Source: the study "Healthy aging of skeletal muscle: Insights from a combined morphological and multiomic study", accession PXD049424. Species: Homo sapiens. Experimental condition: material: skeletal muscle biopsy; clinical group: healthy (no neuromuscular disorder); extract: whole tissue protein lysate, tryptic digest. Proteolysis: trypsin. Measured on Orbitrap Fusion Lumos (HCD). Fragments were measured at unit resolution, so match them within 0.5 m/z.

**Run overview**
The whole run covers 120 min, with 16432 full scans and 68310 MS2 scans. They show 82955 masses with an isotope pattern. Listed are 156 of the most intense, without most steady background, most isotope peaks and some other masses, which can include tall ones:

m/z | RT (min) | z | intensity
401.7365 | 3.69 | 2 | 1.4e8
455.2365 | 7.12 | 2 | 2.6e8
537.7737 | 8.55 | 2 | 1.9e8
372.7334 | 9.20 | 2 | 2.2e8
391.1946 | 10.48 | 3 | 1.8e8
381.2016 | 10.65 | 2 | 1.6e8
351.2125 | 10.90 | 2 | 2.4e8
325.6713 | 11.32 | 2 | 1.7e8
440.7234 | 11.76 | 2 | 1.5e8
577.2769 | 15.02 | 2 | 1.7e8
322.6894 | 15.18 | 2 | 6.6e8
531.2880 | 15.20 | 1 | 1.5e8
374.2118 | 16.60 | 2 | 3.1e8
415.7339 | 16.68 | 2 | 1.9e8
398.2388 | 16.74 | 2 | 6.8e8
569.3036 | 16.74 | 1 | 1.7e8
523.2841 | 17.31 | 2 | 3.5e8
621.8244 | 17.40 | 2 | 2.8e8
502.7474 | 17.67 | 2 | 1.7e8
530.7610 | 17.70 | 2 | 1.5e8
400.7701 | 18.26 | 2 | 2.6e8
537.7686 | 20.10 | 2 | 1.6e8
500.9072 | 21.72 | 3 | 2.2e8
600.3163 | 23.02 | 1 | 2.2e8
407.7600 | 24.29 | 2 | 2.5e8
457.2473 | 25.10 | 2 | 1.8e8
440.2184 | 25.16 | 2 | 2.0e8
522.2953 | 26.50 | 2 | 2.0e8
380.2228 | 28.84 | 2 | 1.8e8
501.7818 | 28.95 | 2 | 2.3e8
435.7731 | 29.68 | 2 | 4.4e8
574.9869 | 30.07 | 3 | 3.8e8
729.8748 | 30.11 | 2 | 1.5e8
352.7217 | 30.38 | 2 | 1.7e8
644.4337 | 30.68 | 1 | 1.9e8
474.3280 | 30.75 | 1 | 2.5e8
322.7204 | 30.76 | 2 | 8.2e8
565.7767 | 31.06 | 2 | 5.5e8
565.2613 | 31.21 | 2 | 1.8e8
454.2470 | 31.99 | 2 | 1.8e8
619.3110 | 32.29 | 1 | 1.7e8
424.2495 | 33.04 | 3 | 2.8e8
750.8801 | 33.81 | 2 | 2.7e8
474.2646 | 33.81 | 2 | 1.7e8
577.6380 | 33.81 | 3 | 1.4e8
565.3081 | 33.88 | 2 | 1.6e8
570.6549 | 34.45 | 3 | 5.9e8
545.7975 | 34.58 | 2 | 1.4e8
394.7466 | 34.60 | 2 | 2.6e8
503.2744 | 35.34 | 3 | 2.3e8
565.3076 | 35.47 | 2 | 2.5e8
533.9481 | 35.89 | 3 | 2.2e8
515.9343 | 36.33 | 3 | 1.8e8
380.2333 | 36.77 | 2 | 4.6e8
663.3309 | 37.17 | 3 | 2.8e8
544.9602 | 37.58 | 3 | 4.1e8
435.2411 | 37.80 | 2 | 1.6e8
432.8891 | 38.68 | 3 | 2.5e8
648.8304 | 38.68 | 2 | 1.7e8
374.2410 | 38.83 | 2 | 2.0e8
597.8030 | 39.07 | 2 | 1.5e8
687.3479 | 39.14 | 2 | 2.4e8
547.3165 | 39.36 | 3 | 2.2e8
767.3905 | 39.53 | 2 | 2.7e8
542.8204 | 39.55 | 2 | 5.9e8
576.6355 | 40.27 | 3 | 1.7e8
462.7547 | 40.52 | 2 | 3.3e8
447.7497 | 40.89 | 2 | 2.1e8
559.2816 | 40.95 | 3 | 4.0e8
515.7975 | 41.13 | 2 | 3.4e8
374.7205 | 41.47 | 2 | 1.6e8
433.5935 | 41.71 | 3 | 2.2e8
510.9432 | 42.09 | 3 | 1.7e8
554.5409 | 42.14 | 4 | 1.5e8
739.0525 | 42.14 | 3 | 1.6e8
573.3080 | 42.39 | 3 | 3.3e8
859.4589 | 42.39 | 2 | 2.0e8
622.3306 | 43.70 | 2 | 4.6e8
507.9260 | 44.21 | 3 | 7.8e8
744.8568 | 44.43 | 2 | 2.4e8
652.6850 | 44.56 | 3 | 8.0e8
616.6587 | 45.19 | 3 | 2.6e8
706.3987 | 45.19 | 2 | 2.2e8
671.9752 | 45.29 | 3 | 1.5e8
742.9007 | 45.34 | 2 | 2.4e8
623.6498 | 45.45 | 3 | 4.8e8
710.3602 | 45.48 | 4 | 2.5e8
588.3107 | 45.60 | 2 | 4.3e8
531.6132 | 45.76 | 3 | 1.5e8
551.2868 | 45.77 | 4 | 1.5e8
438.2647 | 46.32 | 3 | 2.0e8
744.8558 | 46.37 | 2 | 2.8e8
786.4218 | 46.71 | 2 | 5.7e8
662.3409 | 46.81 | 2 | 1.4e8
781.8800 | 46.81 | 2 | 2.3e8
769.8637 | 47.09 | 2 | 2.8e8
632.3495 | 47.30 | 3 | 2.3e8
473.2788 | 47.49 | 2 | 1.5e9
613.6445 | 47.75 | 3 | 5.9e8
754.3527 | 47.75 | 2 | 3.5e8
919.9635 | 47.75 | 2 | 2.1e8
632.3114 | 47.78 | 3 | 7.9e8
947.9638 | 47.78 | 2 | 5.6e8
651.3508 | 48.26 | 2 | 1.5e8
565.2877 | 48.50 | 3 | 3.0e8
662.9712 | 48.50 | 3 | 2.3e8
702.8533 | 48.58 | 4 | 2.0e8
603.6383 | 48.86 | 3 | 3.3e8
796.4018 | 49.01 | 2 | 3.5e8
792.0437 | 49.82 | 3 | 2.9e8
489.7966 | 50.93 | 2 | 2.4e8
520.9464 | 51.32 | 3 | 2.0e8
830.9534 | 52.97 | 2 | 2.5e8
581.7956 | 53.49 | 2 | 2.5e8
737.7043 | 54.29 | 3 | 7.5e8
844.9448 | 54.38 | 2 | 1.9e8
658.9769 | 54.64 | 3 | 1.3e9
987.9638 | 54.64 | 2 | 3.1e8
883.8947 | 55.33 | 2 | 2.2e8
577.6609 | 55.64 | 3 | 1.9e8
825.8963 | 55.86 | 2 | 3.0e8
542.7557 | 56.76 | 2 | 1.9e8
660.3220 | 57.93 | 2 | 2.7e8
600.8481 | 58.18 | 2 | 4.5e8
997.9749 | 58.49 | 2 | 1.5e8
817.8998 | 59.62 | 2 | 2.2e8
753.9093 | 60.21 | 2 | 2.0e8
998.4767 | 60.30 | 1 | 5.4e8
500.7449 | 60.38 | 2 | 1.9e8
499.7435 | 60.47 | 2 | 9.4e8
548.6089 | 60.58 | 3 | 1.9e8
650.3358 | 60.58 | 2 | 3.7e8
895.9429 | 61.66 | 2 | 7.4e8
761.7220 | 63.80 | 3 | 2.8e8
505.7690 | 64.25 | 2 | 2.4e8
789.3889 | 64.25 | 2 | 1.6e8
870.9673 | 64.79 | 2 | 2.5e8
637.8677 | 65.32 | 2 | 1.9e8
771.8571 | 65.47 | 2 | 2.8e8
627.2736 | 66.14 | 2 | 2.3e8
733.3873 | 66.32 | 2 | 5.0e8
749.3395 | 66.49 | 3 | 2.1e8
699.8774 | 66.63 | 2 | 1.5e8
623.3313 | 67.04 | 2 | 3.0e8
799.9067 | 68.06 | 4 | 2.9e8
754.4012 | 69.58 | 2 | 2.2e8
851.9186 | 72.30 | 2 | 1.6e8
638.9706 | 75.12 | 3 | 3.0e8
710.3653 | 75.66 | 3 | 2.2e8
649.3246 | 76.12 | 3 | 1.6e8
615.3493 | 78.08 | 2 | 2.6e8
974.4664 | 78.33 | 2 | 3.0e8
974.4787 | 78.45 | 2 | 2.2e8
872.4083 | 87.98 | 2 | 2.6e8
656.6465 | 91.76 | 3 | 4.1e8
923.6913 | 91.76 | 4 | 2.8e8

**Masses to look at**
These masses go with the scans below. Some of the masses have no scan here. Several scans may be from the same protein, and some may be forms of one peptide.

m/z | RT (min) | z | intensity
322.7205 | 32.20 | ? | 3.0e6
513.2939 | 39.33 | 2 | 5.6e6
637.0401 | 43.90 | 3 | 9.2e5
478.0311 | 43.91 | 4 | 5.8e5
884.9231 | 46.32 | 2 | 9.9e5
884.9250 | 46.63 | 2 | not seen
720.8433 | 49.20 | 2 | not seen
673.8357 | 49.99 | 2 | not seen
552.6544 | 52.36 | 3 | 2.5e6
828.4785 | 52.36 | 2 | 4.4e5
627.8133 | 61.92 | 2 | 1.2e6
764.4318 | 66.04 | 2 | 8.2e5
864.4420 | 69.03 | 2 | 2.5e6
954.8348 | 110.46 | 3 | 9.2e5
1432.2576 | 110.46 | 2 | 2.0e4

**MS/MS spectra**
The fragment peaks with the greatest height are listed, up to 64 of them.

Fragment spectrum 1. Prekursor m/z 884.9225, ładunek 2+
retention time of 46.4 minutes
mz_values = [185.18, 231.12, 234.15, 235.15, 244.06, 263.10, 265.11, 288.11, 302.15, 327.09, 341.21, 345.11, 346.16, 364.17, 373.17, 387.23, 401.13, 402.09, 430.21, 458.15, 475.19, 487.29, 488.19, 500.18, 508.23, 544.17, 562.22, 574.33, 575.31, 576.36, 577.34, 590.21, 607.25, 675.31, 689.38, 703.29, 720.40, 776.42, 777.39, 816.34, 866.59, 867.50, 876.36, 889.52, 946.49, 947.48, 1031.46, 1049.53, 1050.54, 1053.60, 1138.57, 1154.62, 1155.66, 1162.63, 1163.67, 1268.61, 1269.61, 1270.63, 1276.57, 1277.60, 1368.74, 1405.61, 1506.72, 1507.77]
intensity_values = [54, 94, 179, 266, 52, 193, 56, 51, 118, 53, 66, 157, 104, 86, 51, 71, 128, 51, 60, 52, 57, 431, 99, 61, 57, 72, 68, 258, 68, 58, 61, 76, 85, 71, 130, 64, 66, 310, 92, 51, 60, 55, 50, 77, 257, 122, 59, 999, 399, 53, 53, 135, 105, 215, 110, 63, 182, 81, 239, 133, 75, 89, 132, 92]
Best hit: VYTENICGLSDSPGVSK, probability 90%
Explained peaks: 234.15 [y2], 487.29 [y5], 574.33 [y6], 689.38 [y7], 776.42 [y8], 889.52 [y9], 946.49 [y10], 1049.53 [y11], 1162.63 [y12], 1276.57 [y13], 1405.61 [y14], 1506.72 [y15], 263.10 [b2], 364.17 [b3], 607.25 [b5], 720.40 [b6], 373.17 [y4-17], 1031.46 [y11-18], 475.19 [b4-18], 590.21 [b5-17], 235.15 [a2], 488.19 [y5 isotope], 575.31 [y6 isotope], 777.39 [y8 isotope], 947.48 [y10 isotope], 1050.54 [y11 isotope], 1163.67 [y12 isotope], 1277.60 [y13 isotope], 1507.77 [y15 isotope]

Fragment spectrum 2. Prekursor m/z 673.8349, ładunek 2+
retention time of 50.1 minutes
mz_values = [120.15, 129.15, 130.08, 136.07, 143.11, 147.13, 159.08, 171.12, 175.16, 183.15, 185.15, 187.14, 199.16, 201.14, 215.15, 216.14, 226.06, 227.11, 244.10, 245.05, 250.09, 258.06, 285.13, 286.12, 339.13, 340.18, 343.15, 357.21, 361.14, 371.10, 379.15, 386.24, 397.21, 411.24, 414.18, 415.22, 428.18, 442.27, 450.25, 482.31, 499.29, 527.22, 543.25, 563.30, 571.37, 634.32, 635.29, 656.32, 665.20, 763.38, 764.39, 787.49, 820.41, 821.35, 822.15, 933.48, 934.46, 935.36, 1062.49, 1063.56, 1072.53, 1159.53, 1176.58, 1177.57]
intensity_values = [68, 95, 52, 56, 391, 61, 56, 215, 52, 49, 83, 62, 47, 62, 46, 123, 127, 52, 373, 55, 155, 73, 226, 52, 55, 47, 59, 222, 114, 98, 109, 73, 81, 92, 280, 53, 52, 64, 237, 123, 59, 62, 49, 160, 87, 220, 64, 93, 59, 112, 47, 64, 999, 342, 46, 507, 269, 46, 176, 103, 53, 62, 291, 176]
Best hit: AVNELGEALAECK, probability 90%
Explained peaks: 147.13 [y1], 250.09 [y2], 379.15 [y3], 450.25 [y4], 563.30 [y5], 634.32 [y6], 763.38 [y7], 820.41 [y8], 933.48 [y9], 1062.49 [y10], 1176.58 [y11], 171.12 [b2], 285.13 [b3], 414.18 [b4], 527.22 [b5], 129.15 [y1-18], 361.14 [y3-18], 1159.53 [y11-17], 397.21 [b4-17], 143.11 [a2], 386.24 [a4], 499.29 [a5], 415.22 [b4 isotope], 635.29 [y6 isotope], 764.39 [y7 isotope], 821.35 [y8 isotope], 934.46 [y9 isotope], 1063.56 [y10 isotope], 1177.57 [y11 isotope]

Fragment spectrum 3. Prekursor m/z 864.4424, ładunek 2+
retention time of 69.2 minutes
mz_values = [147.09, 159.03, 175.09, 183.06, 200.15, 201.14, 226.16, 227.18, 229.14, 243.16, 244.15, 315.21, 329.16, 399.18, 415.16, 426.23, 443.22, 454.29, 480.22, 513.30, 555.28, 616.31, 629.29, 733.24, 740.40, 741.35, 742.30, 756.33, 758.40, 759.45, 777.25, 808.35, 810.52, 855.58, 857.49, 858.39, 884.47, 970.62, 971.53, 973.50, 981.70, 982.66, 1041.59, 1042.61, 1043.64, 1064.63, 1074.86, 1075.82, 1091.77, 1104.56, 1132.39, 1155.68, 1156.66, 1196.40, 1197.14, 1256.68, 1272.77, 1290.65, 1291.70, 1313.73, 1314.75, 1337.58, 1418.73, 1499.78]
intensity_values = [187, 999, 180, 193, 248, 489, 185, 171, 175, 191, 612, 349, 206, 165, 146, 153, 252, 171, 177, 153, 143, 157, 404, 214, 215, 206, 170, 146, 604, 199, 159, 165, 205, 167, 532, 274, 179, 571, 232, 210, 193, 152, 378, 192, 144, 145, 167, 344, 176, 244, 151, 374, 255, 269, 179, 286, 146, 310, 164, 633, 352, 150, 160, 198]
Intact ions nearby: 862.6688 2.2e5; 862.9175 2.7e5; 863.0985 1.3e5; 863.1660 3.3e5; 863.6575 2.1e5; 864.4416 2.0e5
Best hit: EVWGTNALVEWQAPK, probability 99%
Explained peaks: 147.09 [y1], 244.15 [y2], 315.21 [y3], 443.22 [y4], 629.29 [y5], 857.49 [y7], 970.62 [y8], 1041.59 [y9], 1155.68 [y10], 1256.68 [y11], 1313.73 [y12], 1499.78 [y13], 229.14 [b2], 415.16 [b3], 226.16 [y2-18], 426.23 [y4-17], 454.29 [b4-18], 555.28 [b5-18], 201.14 [a2], 740.40 [b7-18 or y6-18], 758.40 [y6 or b7], 855.58 [parent-18^2+], 159.03 [W immonium], 858.39 [y7 isotope], 971.53 [y8 isotope], 1042.61 [y9 isotope], 1156.66 [y10 isotope], 1314.75 [y12 isotope]

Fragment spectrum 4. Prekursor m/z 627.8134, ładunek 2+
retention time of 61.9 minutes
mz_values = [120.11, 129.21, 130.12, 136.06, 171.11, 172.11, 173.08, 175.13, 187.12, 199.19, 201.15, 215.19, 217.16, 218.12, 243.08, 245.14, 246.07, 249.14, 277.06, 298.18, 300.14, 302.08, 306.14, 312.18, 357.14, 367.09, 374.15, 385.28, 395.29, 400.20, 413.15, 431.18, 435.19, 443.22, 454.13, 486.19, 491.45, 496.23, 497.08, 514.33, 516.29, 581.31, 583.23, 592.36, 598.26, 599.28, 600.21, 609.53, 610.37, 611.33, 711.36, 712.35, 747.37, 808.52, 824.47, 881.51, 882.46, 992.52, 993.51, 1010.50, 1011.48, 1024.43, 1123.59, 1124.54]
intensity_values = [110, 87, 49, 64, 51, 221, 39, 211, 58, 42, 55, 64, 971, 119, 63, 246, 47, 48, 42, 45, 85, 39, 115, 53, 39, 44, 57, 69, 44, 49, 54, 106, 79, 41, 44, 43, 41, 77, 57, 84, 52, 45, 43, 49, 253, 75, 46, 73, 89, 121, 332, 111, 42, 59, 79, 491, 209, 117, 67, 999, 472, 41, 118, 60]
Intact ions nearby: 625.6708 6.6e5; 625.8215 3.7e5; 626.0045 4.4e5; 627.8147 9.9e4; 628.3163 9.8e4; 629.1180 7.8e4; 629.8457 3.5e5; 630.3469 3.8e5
Best hit: MIEGILYEMR, probability 99%
Explained peaks: 175.13 [y1], 306.14 [y2], 435.19 [y3], 598.26 [y4], 711.36 [y5], 824.47 [y6], 881.51 [y7], 1010.50 [y8], 1123.59 [y9], 245.14 [b2], 374.15 [b3], 431.18 [b4], 581.31 [y4-17], 992.52 [y8-18], 413.15 [b4-18], 217.16 [a2], 516.29 [a5], 136.06 [Y immonium], 599.28 [y4 isotope], 712.35 [y5 isotope], 882.46 [y7 isotope], 1011.48 [y8 isotope], 1124.54 [y9 isotope]

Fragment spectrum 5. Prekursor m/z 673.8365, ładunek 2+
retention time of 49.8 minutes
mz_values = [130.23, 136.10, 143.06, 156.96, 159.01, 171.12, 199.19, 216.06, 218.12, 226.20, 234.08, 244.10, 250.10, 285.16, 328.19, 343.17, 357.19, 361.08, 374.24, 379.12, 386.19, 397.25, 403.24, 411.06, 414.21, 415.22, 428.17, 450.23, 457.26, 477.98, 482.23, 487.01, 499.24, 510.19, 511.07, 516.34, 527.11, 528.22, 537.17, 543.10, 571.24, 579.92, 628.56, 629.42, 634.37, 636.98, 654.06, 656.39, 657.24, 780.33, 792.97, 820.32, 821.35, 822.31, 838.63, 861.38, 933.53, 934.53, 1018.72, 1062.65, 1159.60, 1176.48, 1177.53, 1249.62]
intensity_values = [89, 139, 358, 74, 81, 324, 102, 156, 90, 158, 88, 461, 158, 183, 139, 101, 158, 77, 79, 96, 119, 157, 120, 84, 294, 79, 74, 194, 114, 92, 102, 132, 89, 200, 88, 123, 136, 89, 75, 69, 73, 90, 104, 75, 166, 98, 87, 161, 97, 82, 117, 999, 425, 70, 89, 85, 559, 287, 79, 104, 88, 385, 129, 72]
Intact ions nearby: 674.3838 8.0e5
The same precursor as scan 2 and at about the same time. Recurring here: scan 2's y2, y3, y4, y6, y8, y9, y10 and y11.
Best hit: AVNELGEALAECK, probability 90%
Explained peaks: 250.10 [y2], 379.12 [y3], 450.23 [y4], 634.37 [y6], 820.32 [y8], 933.53 [y9], 1062.65 [y10], 1176.48 [y11], 171.12 [b2], 285.16 [b3], 414.21 [b4], 361.08 [y3-18], 397.25 [b4-17], 510.19 [b5-17], 143.06 [a2], 386.19 [a4], 499.24 [a5], 415.22 [b4 isotope], 511.07 [b5-17 isotope], 821.35 [y8 isotope], 934.53 [y9 isotope], 1177.53 [y11 isotope]

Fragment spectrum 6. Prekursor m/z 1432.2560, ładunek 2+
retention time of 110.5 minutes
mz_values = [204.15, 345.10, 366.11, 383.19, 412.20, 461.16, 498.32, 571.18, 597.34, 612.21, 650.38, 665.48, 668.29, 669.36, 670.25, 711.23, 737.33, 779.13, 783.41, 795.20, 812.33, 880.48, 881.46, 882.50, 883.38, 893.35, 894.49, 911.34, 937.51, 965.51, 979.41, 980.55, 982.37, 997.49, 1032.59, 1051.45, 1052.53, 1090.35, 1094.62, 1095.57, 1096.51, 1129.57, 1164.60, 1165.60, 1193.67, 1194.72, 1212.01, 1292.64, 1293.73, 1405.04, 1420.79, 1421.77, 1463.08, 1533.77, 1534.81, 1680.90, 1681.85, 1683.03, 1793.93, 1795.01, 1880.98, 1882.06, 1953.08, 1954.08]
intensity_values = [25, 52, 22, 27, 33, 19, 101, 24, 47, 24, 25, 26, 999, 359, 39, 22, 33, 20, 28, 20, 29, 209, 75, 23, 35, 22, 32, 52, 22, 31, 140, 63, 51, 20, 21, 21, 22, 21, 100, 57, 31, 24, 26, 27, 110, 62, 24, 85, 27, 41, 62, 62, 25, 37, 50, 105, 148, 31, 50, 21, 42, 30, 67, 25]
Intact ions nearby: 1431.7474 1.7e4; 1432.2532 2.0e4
Best hit: VTNPVGEDVASIFLQVVDVPDPPEAVR as its M+1 isotope, probability 90% / VTNPVGEDVASIFLQ(+0.98)VVDVPDPPEAVR, probability 10%
A deamidated peptide is hard to tell from a heavier isotope of the unmodified one.
Explained peaks for the leading candidate: 345.10 [y3], 571.18 [y5], 668.29 [y6], 783.41 [y7], 880.48 [y8], 979.41 [y9], 1094.62 [y10], 1193.67 [y11], 1292.64 [y12], 1420.79 [y13], 1533.77 [y14], 1680.90 [y15], 1793.93 [y16], 1880.98 [y17], 412.20 [b4], 812.33 [b8], 911.34 [b9], 982.37 [b10], 650.38 [y6-18], 795.20 [b8-17], 893.35 [b9-18], 894.49 [b9-17], 965.51 [b10-17], 1051.45 [b11-18], 1052.53 [b11-17], 1164.60 [b12-18], 1165.60 [b12-17], 883.38 [a9], 669.36 [y6 isotope], 881.46 [y8 isotope], 980.55 [y9 isotope], 1095.57 [y10 isotope], 1194.72 [y11 isotope], 1293.73 [y12 isotope], 1421.77 [y13 isotope], 1795.01 [y16 isotope], 1882.06 [y17 isotope]

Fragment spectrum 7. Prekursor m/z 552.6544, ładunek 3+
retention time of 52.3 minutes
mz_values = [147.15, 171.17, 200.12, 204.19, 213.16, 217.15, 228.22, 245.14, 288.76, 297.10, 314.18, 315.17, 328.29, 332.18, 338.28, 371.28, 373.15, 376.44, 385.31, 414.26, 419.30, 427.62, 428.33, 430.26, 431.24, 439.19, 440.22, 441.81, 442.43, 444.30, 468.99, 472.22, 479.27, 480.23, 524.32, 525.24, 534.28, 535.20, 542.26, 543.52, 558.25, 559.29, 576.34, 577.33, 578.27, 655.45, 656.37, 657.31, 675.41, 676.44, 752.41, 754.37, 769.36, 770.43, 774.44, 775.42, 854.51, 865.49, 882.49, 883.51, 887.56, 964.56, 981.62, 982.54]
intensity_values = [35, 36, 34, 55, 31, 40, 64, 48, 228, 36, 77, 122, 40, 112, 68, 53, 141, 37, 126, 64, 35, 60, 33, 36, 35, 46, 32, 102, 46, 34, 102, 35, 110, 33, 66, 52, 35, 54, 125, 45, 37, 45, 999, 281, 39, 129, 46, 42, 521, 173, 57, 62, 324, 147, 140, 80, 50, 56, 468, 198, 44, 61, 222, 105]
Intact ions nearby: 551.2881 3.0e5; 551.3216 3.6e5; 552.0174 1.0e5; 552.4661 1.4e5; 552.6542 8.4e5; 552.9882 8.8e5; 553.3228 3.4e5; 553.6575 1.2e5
Best hit: KVGEQLNLVVPFQGK, probability 99%
Explained peaks: 147.15 [y1], 204.19 [y2], 332.18 [y3], 479.27 [y4], 576.34 [y5], 288.76 [y5^2+], 675.41 [y6], 774.44 [y7], 887.56 [y8], 444.30 [y8^2+], 228.22 [b2], 414.26 [b4], 542.26 [b5], 655.45 [b6], 769.36 [b7], 385.31 [b7^2+], 882.49 [b8], 441.81 [b8^2+], 981.62 [b9], 314.18 [y3-18], 315.17 [y3-17], 559.29 [y5-17], 524.32 [b5-18], 752.41 [b7-17], 865.49 [b8-17], 964.56 [b9-17], 200.12 [a2], 480.23 [y4 isotope], 577.33 [y5 isotope], 656.37 [b6 isotope], 676.44 [y6 isotope], 770.43 [b7 isotope], 775.42 [y7 isotope], 883.51 [b8 isotope], 982.54 [b9 isotope]

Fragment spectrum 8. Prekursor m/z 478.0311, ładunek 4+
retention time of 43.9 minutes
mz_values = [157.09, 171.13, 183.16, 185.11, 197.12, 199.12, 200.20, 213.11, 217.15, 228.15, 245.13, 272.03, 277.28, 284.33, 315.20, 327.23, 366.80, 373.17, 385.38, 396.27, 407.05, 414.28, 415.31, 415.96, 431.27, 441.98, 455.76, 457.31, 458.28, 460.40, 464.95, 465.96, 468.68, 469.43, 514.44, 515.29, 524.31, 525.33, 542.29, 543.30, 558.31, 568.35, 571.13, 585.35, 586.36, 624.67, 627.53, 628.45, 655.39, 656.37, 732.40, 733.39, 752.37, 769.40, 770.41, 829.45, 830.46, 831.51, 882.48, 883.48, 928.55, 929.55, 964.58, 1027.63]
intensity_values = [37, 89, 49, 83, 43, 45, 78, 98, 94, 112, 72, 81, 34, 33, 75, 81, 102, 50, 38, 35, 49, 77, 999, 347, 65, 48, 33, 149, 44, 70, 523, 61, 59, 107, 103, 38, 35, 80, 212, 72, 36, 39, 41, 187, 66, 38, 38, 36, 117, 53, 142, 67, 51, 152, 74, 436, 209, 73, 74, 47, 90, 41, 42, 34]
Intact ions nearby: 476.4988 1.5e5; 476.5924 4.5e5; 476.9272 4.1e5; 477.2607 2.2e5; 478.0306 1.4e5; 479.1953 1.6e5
Relative to scan 7, the neutral mass is about 253.15 Da heavier. Recurring here: scan 7's b2, b4, b5, b6, b7 and b8. Shifted by that mass, divided by the ion's charge: that scan's y2 to 457.31 (y4 here), y3 to 585.35 (y5 here), y4 to 732.40 (y6 here), y5 to 829.45 (y7 here), y5^2+ to 415.31 (y7^2+ here).
Best hit: KVGEQLNLVVPFQGKPR, probability 99%
Explained peaks: 457.31 [y4], 585.35 [y5], 732.40 [y6], 366.80 [y6^2+], 829.45 [y7], 415.31 [y7^2+], 928.55 [y8], 464.95 [y8^2+], 1027.63 [y9], 514.44 [y9^2+], 228.15 [b2], 414.28 [b4], 542.29 [b5], 655.39 [b6], 769.40 [b7], 882.48 [b8], 157.09 [y1-18], 568.35 [y5-17], 396.27 [b4-18], 524.31 [b5-18], 525.33 [b5-17], 752.37 [b7-17], 964.58 [b9-17], 200.20 [a2], 272.03 [y2 or b5^2+], 458.28 [y4 isotope], 543.30 [b5 isotope], 586.36 [y5 isotope], 656.37 [b6 isotope], 733.39 [y6 isotope], 770.41 [b7 isotope], 830.46 [y7 isotope], 883.48 [b8 isotope], 929.55 [y8 isotope]

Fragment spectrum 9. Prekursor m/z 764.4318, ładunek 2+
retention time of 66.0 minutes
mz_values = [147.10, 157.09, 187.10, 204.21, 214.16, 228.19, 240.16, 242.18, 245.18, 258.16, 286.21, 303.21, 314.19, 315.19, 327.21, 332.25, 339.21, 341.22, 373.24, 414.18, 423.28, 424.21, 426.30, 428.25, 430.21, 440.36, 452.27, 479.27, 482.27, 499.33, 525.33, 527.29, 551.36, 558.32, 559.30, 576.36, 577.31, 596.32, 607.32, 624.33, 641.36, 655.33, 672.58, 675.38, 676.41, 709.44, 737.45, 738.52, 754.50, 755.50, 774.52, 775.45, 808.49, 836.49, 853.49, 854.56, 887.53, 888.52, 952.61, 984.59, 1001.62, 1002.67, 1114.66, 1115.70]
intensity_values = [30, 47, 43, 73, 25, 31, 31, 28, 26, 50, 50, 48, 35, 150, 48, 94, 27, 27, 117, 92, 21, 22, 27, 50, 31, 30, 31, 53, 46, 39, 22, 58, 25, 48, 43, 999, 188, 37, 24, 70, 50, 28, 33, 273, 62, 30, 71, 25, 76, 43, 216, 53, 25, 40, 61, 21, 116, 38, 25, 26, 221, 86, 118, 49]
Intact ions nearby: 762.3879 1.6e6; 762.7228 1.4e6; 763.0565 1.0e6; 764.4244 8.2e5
Relative to scan 7, the neutral mass is about 128.09 Da lighter. Shared peaks include that scan's y1, y2, y3, y4, y5, y6, y7 and y8. Moved by the same mass: that scan's b4 to 286.21 (b3 here), b5 to 414.18 (b4 here), b6 to 527.29 (b5 here), b7 to 641.36 (b6 here), b8 to 754.50 (b7 here).
Best hit: VGEQLNLVVPFQGK, probability 99%
Explained peaks: 147.10 [y1], 204.21 [y2], 332.25 [y3], 479.27 [y4], 576.36 [y5], 675.38 [y6], 774.52 [y7], 887.53 [y8], 1001.62 [y9], 1114.66 [y10], 157.09 [b2], 286.21 [b3], 414.18 [b4], 527.29 [b5], 641.36 [b6], 754.50 [b7], 853.49 [b8], 952.61 [b9], 187.10 [y2-17], 314.19 [y3-18], 315.19 [y3-17], 558.32 [y5-18], 984.59 [y9-17], 624.33 [b6-17], 737.45 [b7-17], 836.49 [b8-17], 258.16 [a3], 499.33 [a5], 577.31 [y5 isotope], 676.41 [y6 isotope], 738.52 [b7-17 isotope], 775.45 [y7 isotope], 854.56 [b8 isotope], 888.52 [y8 isotope], 1002.67 [y9 isotope], 1115.70 [y10 isotope]

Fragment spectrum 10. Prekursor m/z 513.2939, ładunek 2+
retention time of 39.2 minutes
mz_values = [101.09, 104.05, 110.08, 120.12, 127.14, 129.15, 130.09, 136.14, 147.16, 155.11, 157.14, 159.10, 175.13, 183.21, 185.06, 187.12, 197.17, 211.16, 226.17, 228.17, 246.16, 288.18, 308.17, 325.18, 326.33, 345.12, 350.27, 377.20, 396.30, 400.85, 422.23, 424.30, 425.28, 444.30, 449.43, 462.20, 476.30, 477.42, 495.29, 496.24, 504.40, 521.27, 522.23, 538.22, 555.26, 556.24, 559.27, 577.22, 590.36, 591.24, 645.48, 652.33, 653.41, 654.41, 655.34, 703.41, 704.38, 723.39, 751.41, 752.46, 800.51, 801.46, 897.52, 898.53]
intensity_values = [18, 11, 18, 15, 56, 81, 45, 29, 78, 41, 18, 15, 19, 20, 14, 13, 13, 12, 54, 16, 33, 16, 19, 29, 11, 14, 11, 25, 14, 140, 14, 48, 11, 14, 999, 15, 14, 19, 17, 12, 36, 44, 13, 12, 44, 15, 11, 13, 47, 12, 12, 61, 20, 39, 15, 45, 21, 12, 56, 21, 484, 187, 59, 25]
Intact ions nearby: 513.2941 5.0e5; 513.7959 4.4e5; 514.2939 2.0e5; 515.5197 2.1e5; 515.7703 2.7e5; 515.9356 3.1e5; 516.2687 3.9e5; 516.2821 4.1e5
Best hit: AGPPINVMVK, probability 99%
Explained peaks: 147.16 [y1], 246.16 [y2], 377.20 [y3], 590.36 [y5], 703.41 [y6], 800.51 [y7], 400.85 [y7^2+], 897.52 [y8], 449.43 [y8^2+], 226.17 [b3], 129.15 [b2 or y1-18], 504.40 [parent-18^2+], 591.24 [y5 isotope], 704.38 [y6 isotope], 801.46 [y7 isotope], 898.53 [y8 isotope]

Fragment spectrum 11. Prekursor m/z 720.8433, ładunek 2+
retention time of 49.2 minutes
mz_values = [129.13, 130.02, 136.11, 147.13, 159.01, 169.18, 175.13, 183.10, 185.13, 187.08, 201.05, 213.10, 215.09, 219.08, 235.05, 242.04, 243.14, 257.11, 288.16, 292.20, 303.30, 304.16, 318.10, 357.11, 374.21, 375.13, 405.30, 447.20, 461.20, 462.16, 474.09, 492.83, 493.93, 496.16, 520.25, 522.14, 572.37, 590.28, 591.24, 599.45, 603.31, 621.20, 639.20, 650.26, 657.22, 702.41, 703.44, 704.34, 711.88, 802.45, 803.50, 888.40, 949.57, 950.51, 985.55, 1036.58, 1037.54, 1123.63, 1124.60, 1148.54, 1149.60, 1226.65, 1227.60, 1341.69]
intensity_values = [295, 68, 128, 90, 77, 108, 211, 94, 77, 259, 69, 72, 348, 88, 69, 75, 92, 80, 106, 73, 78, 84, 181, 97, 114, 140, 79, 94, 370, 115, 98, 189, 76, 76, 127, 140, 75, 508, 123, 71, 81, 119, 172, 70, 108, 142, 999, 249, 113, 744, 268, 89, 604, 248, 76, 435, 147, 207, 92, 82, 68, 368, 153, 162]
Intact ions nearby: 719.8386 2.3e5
Best hit: VDCSSFVIESAQR, probability 90%
Explained peaks: 175.13 [y1], 303.30 [y2], 374.21 [y3], 461.20 [y4], 590.28 [y5], 703.44 [y6], 802.45 [y7], 949.57 [y8], 1036.58 [y9], 1123.63 [y10], 1226.65 [y11], 1341.69 [y12], 215.09 [b2], 318.10 [b3], 405.30 [b4], 639.20 [b6], 357.11 [y3-17], 572.37 [y5-18], 474.09 [b5-18], 621.20 [b6-18], 187.08 [a2], 711.88 [parent-18^2+], 462.16 [y4 isotope], 591.24 [y5 isotope], 704.34 [y6 isotope], 803.50 [y7 isotope], 950.51 [y8 isotope], 1037.54 [y9 isotope], 1124.60 [y10 isotope], 1227.60 [y11 isotope]

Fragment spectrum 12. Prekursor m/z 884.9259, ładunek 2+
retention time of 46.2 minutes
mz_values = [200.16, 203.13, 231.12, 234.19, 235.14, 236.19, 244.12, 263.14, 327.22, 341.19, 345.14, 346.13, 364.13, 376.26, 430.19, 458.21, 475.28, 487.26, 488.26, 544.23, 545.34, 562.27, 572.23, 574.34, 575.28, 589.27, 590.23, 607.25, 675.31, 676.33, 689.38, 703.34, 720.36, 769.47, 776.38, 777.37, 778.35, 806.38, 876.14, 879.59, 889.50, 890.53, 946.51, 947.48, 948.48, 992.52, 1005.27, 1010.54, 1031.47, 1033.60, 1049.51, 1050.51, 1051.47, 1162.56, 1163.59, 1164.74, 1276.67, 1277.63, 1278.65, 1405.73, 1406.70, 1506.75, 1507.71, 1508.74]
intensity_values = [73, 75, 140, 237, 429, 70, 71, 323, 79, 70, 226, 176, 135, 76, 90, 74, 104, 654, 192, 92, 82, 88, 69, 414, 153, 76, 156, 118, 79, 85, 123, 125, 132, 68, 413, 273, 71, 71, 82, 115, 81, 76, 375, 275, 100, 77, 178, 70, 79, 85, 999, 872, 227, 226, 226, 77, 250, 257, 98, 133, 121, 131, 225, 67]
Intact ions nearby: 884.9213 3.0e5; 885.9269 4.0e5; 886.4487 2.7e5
Same precursor as scan 1 and at about the same time. The peaks in common include that scan's y8, y9, y10, y11, y12, y13, y14 and y15.
Best hit: VYTENICGLSDSPGVSK, probability 90%
Explained peaks: 234.19 [y2], 487.26 [y5], 574.34 [y6], 689.38 [y7], 776.38 [y8], 889.50 [y9], 946.51 [y10], 1049.51 [y11], 1162.56 [y12], 1276.67 [y13], 1405.73 [y14], 1506.75 [y15], 263.14 [b2], 364.13 [b3], 607.25 [b5], 720.36 [b6], 1031.47 [y11-18], 475.28 [b4-18], 589.27 [b5-18], 590.23 [b5-17], 703.34 [b6-17], 806.38 [b7-17], 235.14 [a2], 1507.71 [a15], 876.14 [parent-18^2+], 488.26 [y5 isotope], 575.28 [y6 isotope], 947.48 [y10 isotope], 1406.70 [y14 isotope]

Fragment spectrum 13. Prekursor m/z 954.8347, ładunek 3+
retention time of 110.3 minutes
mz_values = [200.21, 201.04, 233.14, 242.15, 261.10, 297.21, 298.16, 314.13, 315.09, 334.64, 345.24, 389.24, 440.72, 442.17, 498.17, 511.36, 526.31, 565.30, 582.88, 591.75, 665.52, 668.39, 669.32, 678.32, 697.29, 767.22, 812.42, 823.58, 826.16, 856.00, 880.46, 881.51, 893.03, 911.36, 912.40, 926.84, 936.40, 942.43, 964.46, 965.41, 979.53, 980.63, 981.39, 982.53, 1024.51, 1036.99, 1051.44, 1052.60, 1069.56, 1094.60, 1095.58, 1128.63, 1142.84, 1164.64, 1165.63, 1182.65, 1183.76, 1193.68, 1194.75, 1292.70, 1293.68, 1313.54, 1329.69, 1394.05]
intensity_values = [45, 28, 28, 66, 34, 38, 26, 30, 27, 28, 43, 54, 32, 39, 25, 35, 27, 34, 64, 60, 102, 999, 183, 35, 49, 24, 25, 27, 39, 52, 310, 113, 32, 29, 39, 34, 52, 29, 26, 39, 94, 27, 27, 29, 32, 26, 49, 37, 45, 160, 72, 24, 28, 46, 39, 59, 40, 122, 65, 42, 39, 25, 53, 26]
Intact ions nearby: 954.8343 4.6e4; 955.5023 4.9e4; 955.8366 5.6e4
Best hit: VTNPVGEDVASIFLQVVDVPDPPEAVR, probability 99%
Explained peaks: 345.24 [y3], 668.39 [y6], 880.46 [y8], 440.72 [y8^2+], 979.53 [y9], 1094.60 [y10], 1193.68 [y11], 1292.70 [y12], 511.36 [b5], 697.29 [b7], 812.42 [b8], 982.53 [b10], 1069.56 [b11], 1182.65 [b12], 1329.69 [b13], 665.52 [b13^2+], 297.21 [b3-18], 964.46 [b10-18], 1164.64 [b12-18], 669.32 [y6 isotope], 881.51 [y8 isotope], 980.63 [y9 isotope], 1095.58 [y10 isotope], 1183.76 [b12 isotope], 1194.75 [y11 isotope], 1293.68 [y12 isotope]

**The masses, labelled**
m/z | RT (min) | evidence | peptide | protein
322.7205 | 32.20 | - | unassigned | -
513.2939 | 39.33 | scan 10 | AGPPINVMVK | MYBPC2
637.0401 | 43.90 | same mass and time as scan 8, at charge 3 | KVGEQLNLVVPFQGKPR | MYBPC2
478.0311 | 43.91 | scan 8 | KVGEQLNLVVPFQGKPR | MYBPC2
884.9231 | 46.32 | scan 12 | VYTENICGLSDSPGVSK | MYBPC2
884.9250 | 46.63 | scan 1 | VYTENICGLSDSPGVSK | MYBPC2
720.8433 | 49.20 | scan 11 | VDCSSFVIESAQR | MYBPC2
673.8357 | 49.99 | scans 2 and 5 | AVNELGEALAECK | MYBPC2
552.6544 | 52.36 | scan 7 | KVGEQLNLVVPFQGK | MYBPC2
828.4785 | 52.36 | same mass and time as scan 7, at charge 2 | KVGEQLNLVVPFQGK | MYBPC2
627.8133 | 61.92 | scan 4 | MIEGILYEMR | MYBPC2
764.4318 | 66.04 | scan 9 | VGEQLNLVVPFQGK | MYBPC2
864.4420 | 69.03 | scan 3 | EVWGTNALVEWQAPK | MYBPC2
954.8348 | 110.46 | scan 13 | VTNPVGEDVASIFLQVVDVPDPPEAVR | MYBPC2
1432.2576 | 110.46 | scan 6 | VTNPVGEDVASIFLQVVDVPDPPEAVR as its M+1 isotope | MYBPC2

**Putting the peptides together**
- Scans 1, 2, 3, 4, 5, 6, 7, 8, 9, 10, 11, 12 and 13: 10 peptides of Myosin-binding protein C, fast-type (MYBPC2, Q14324). These scans cover residues 598-610, 620-646, 703-712, 853-869, 933-957, 1006-1022 and 1122-1134 of its 1141 residues.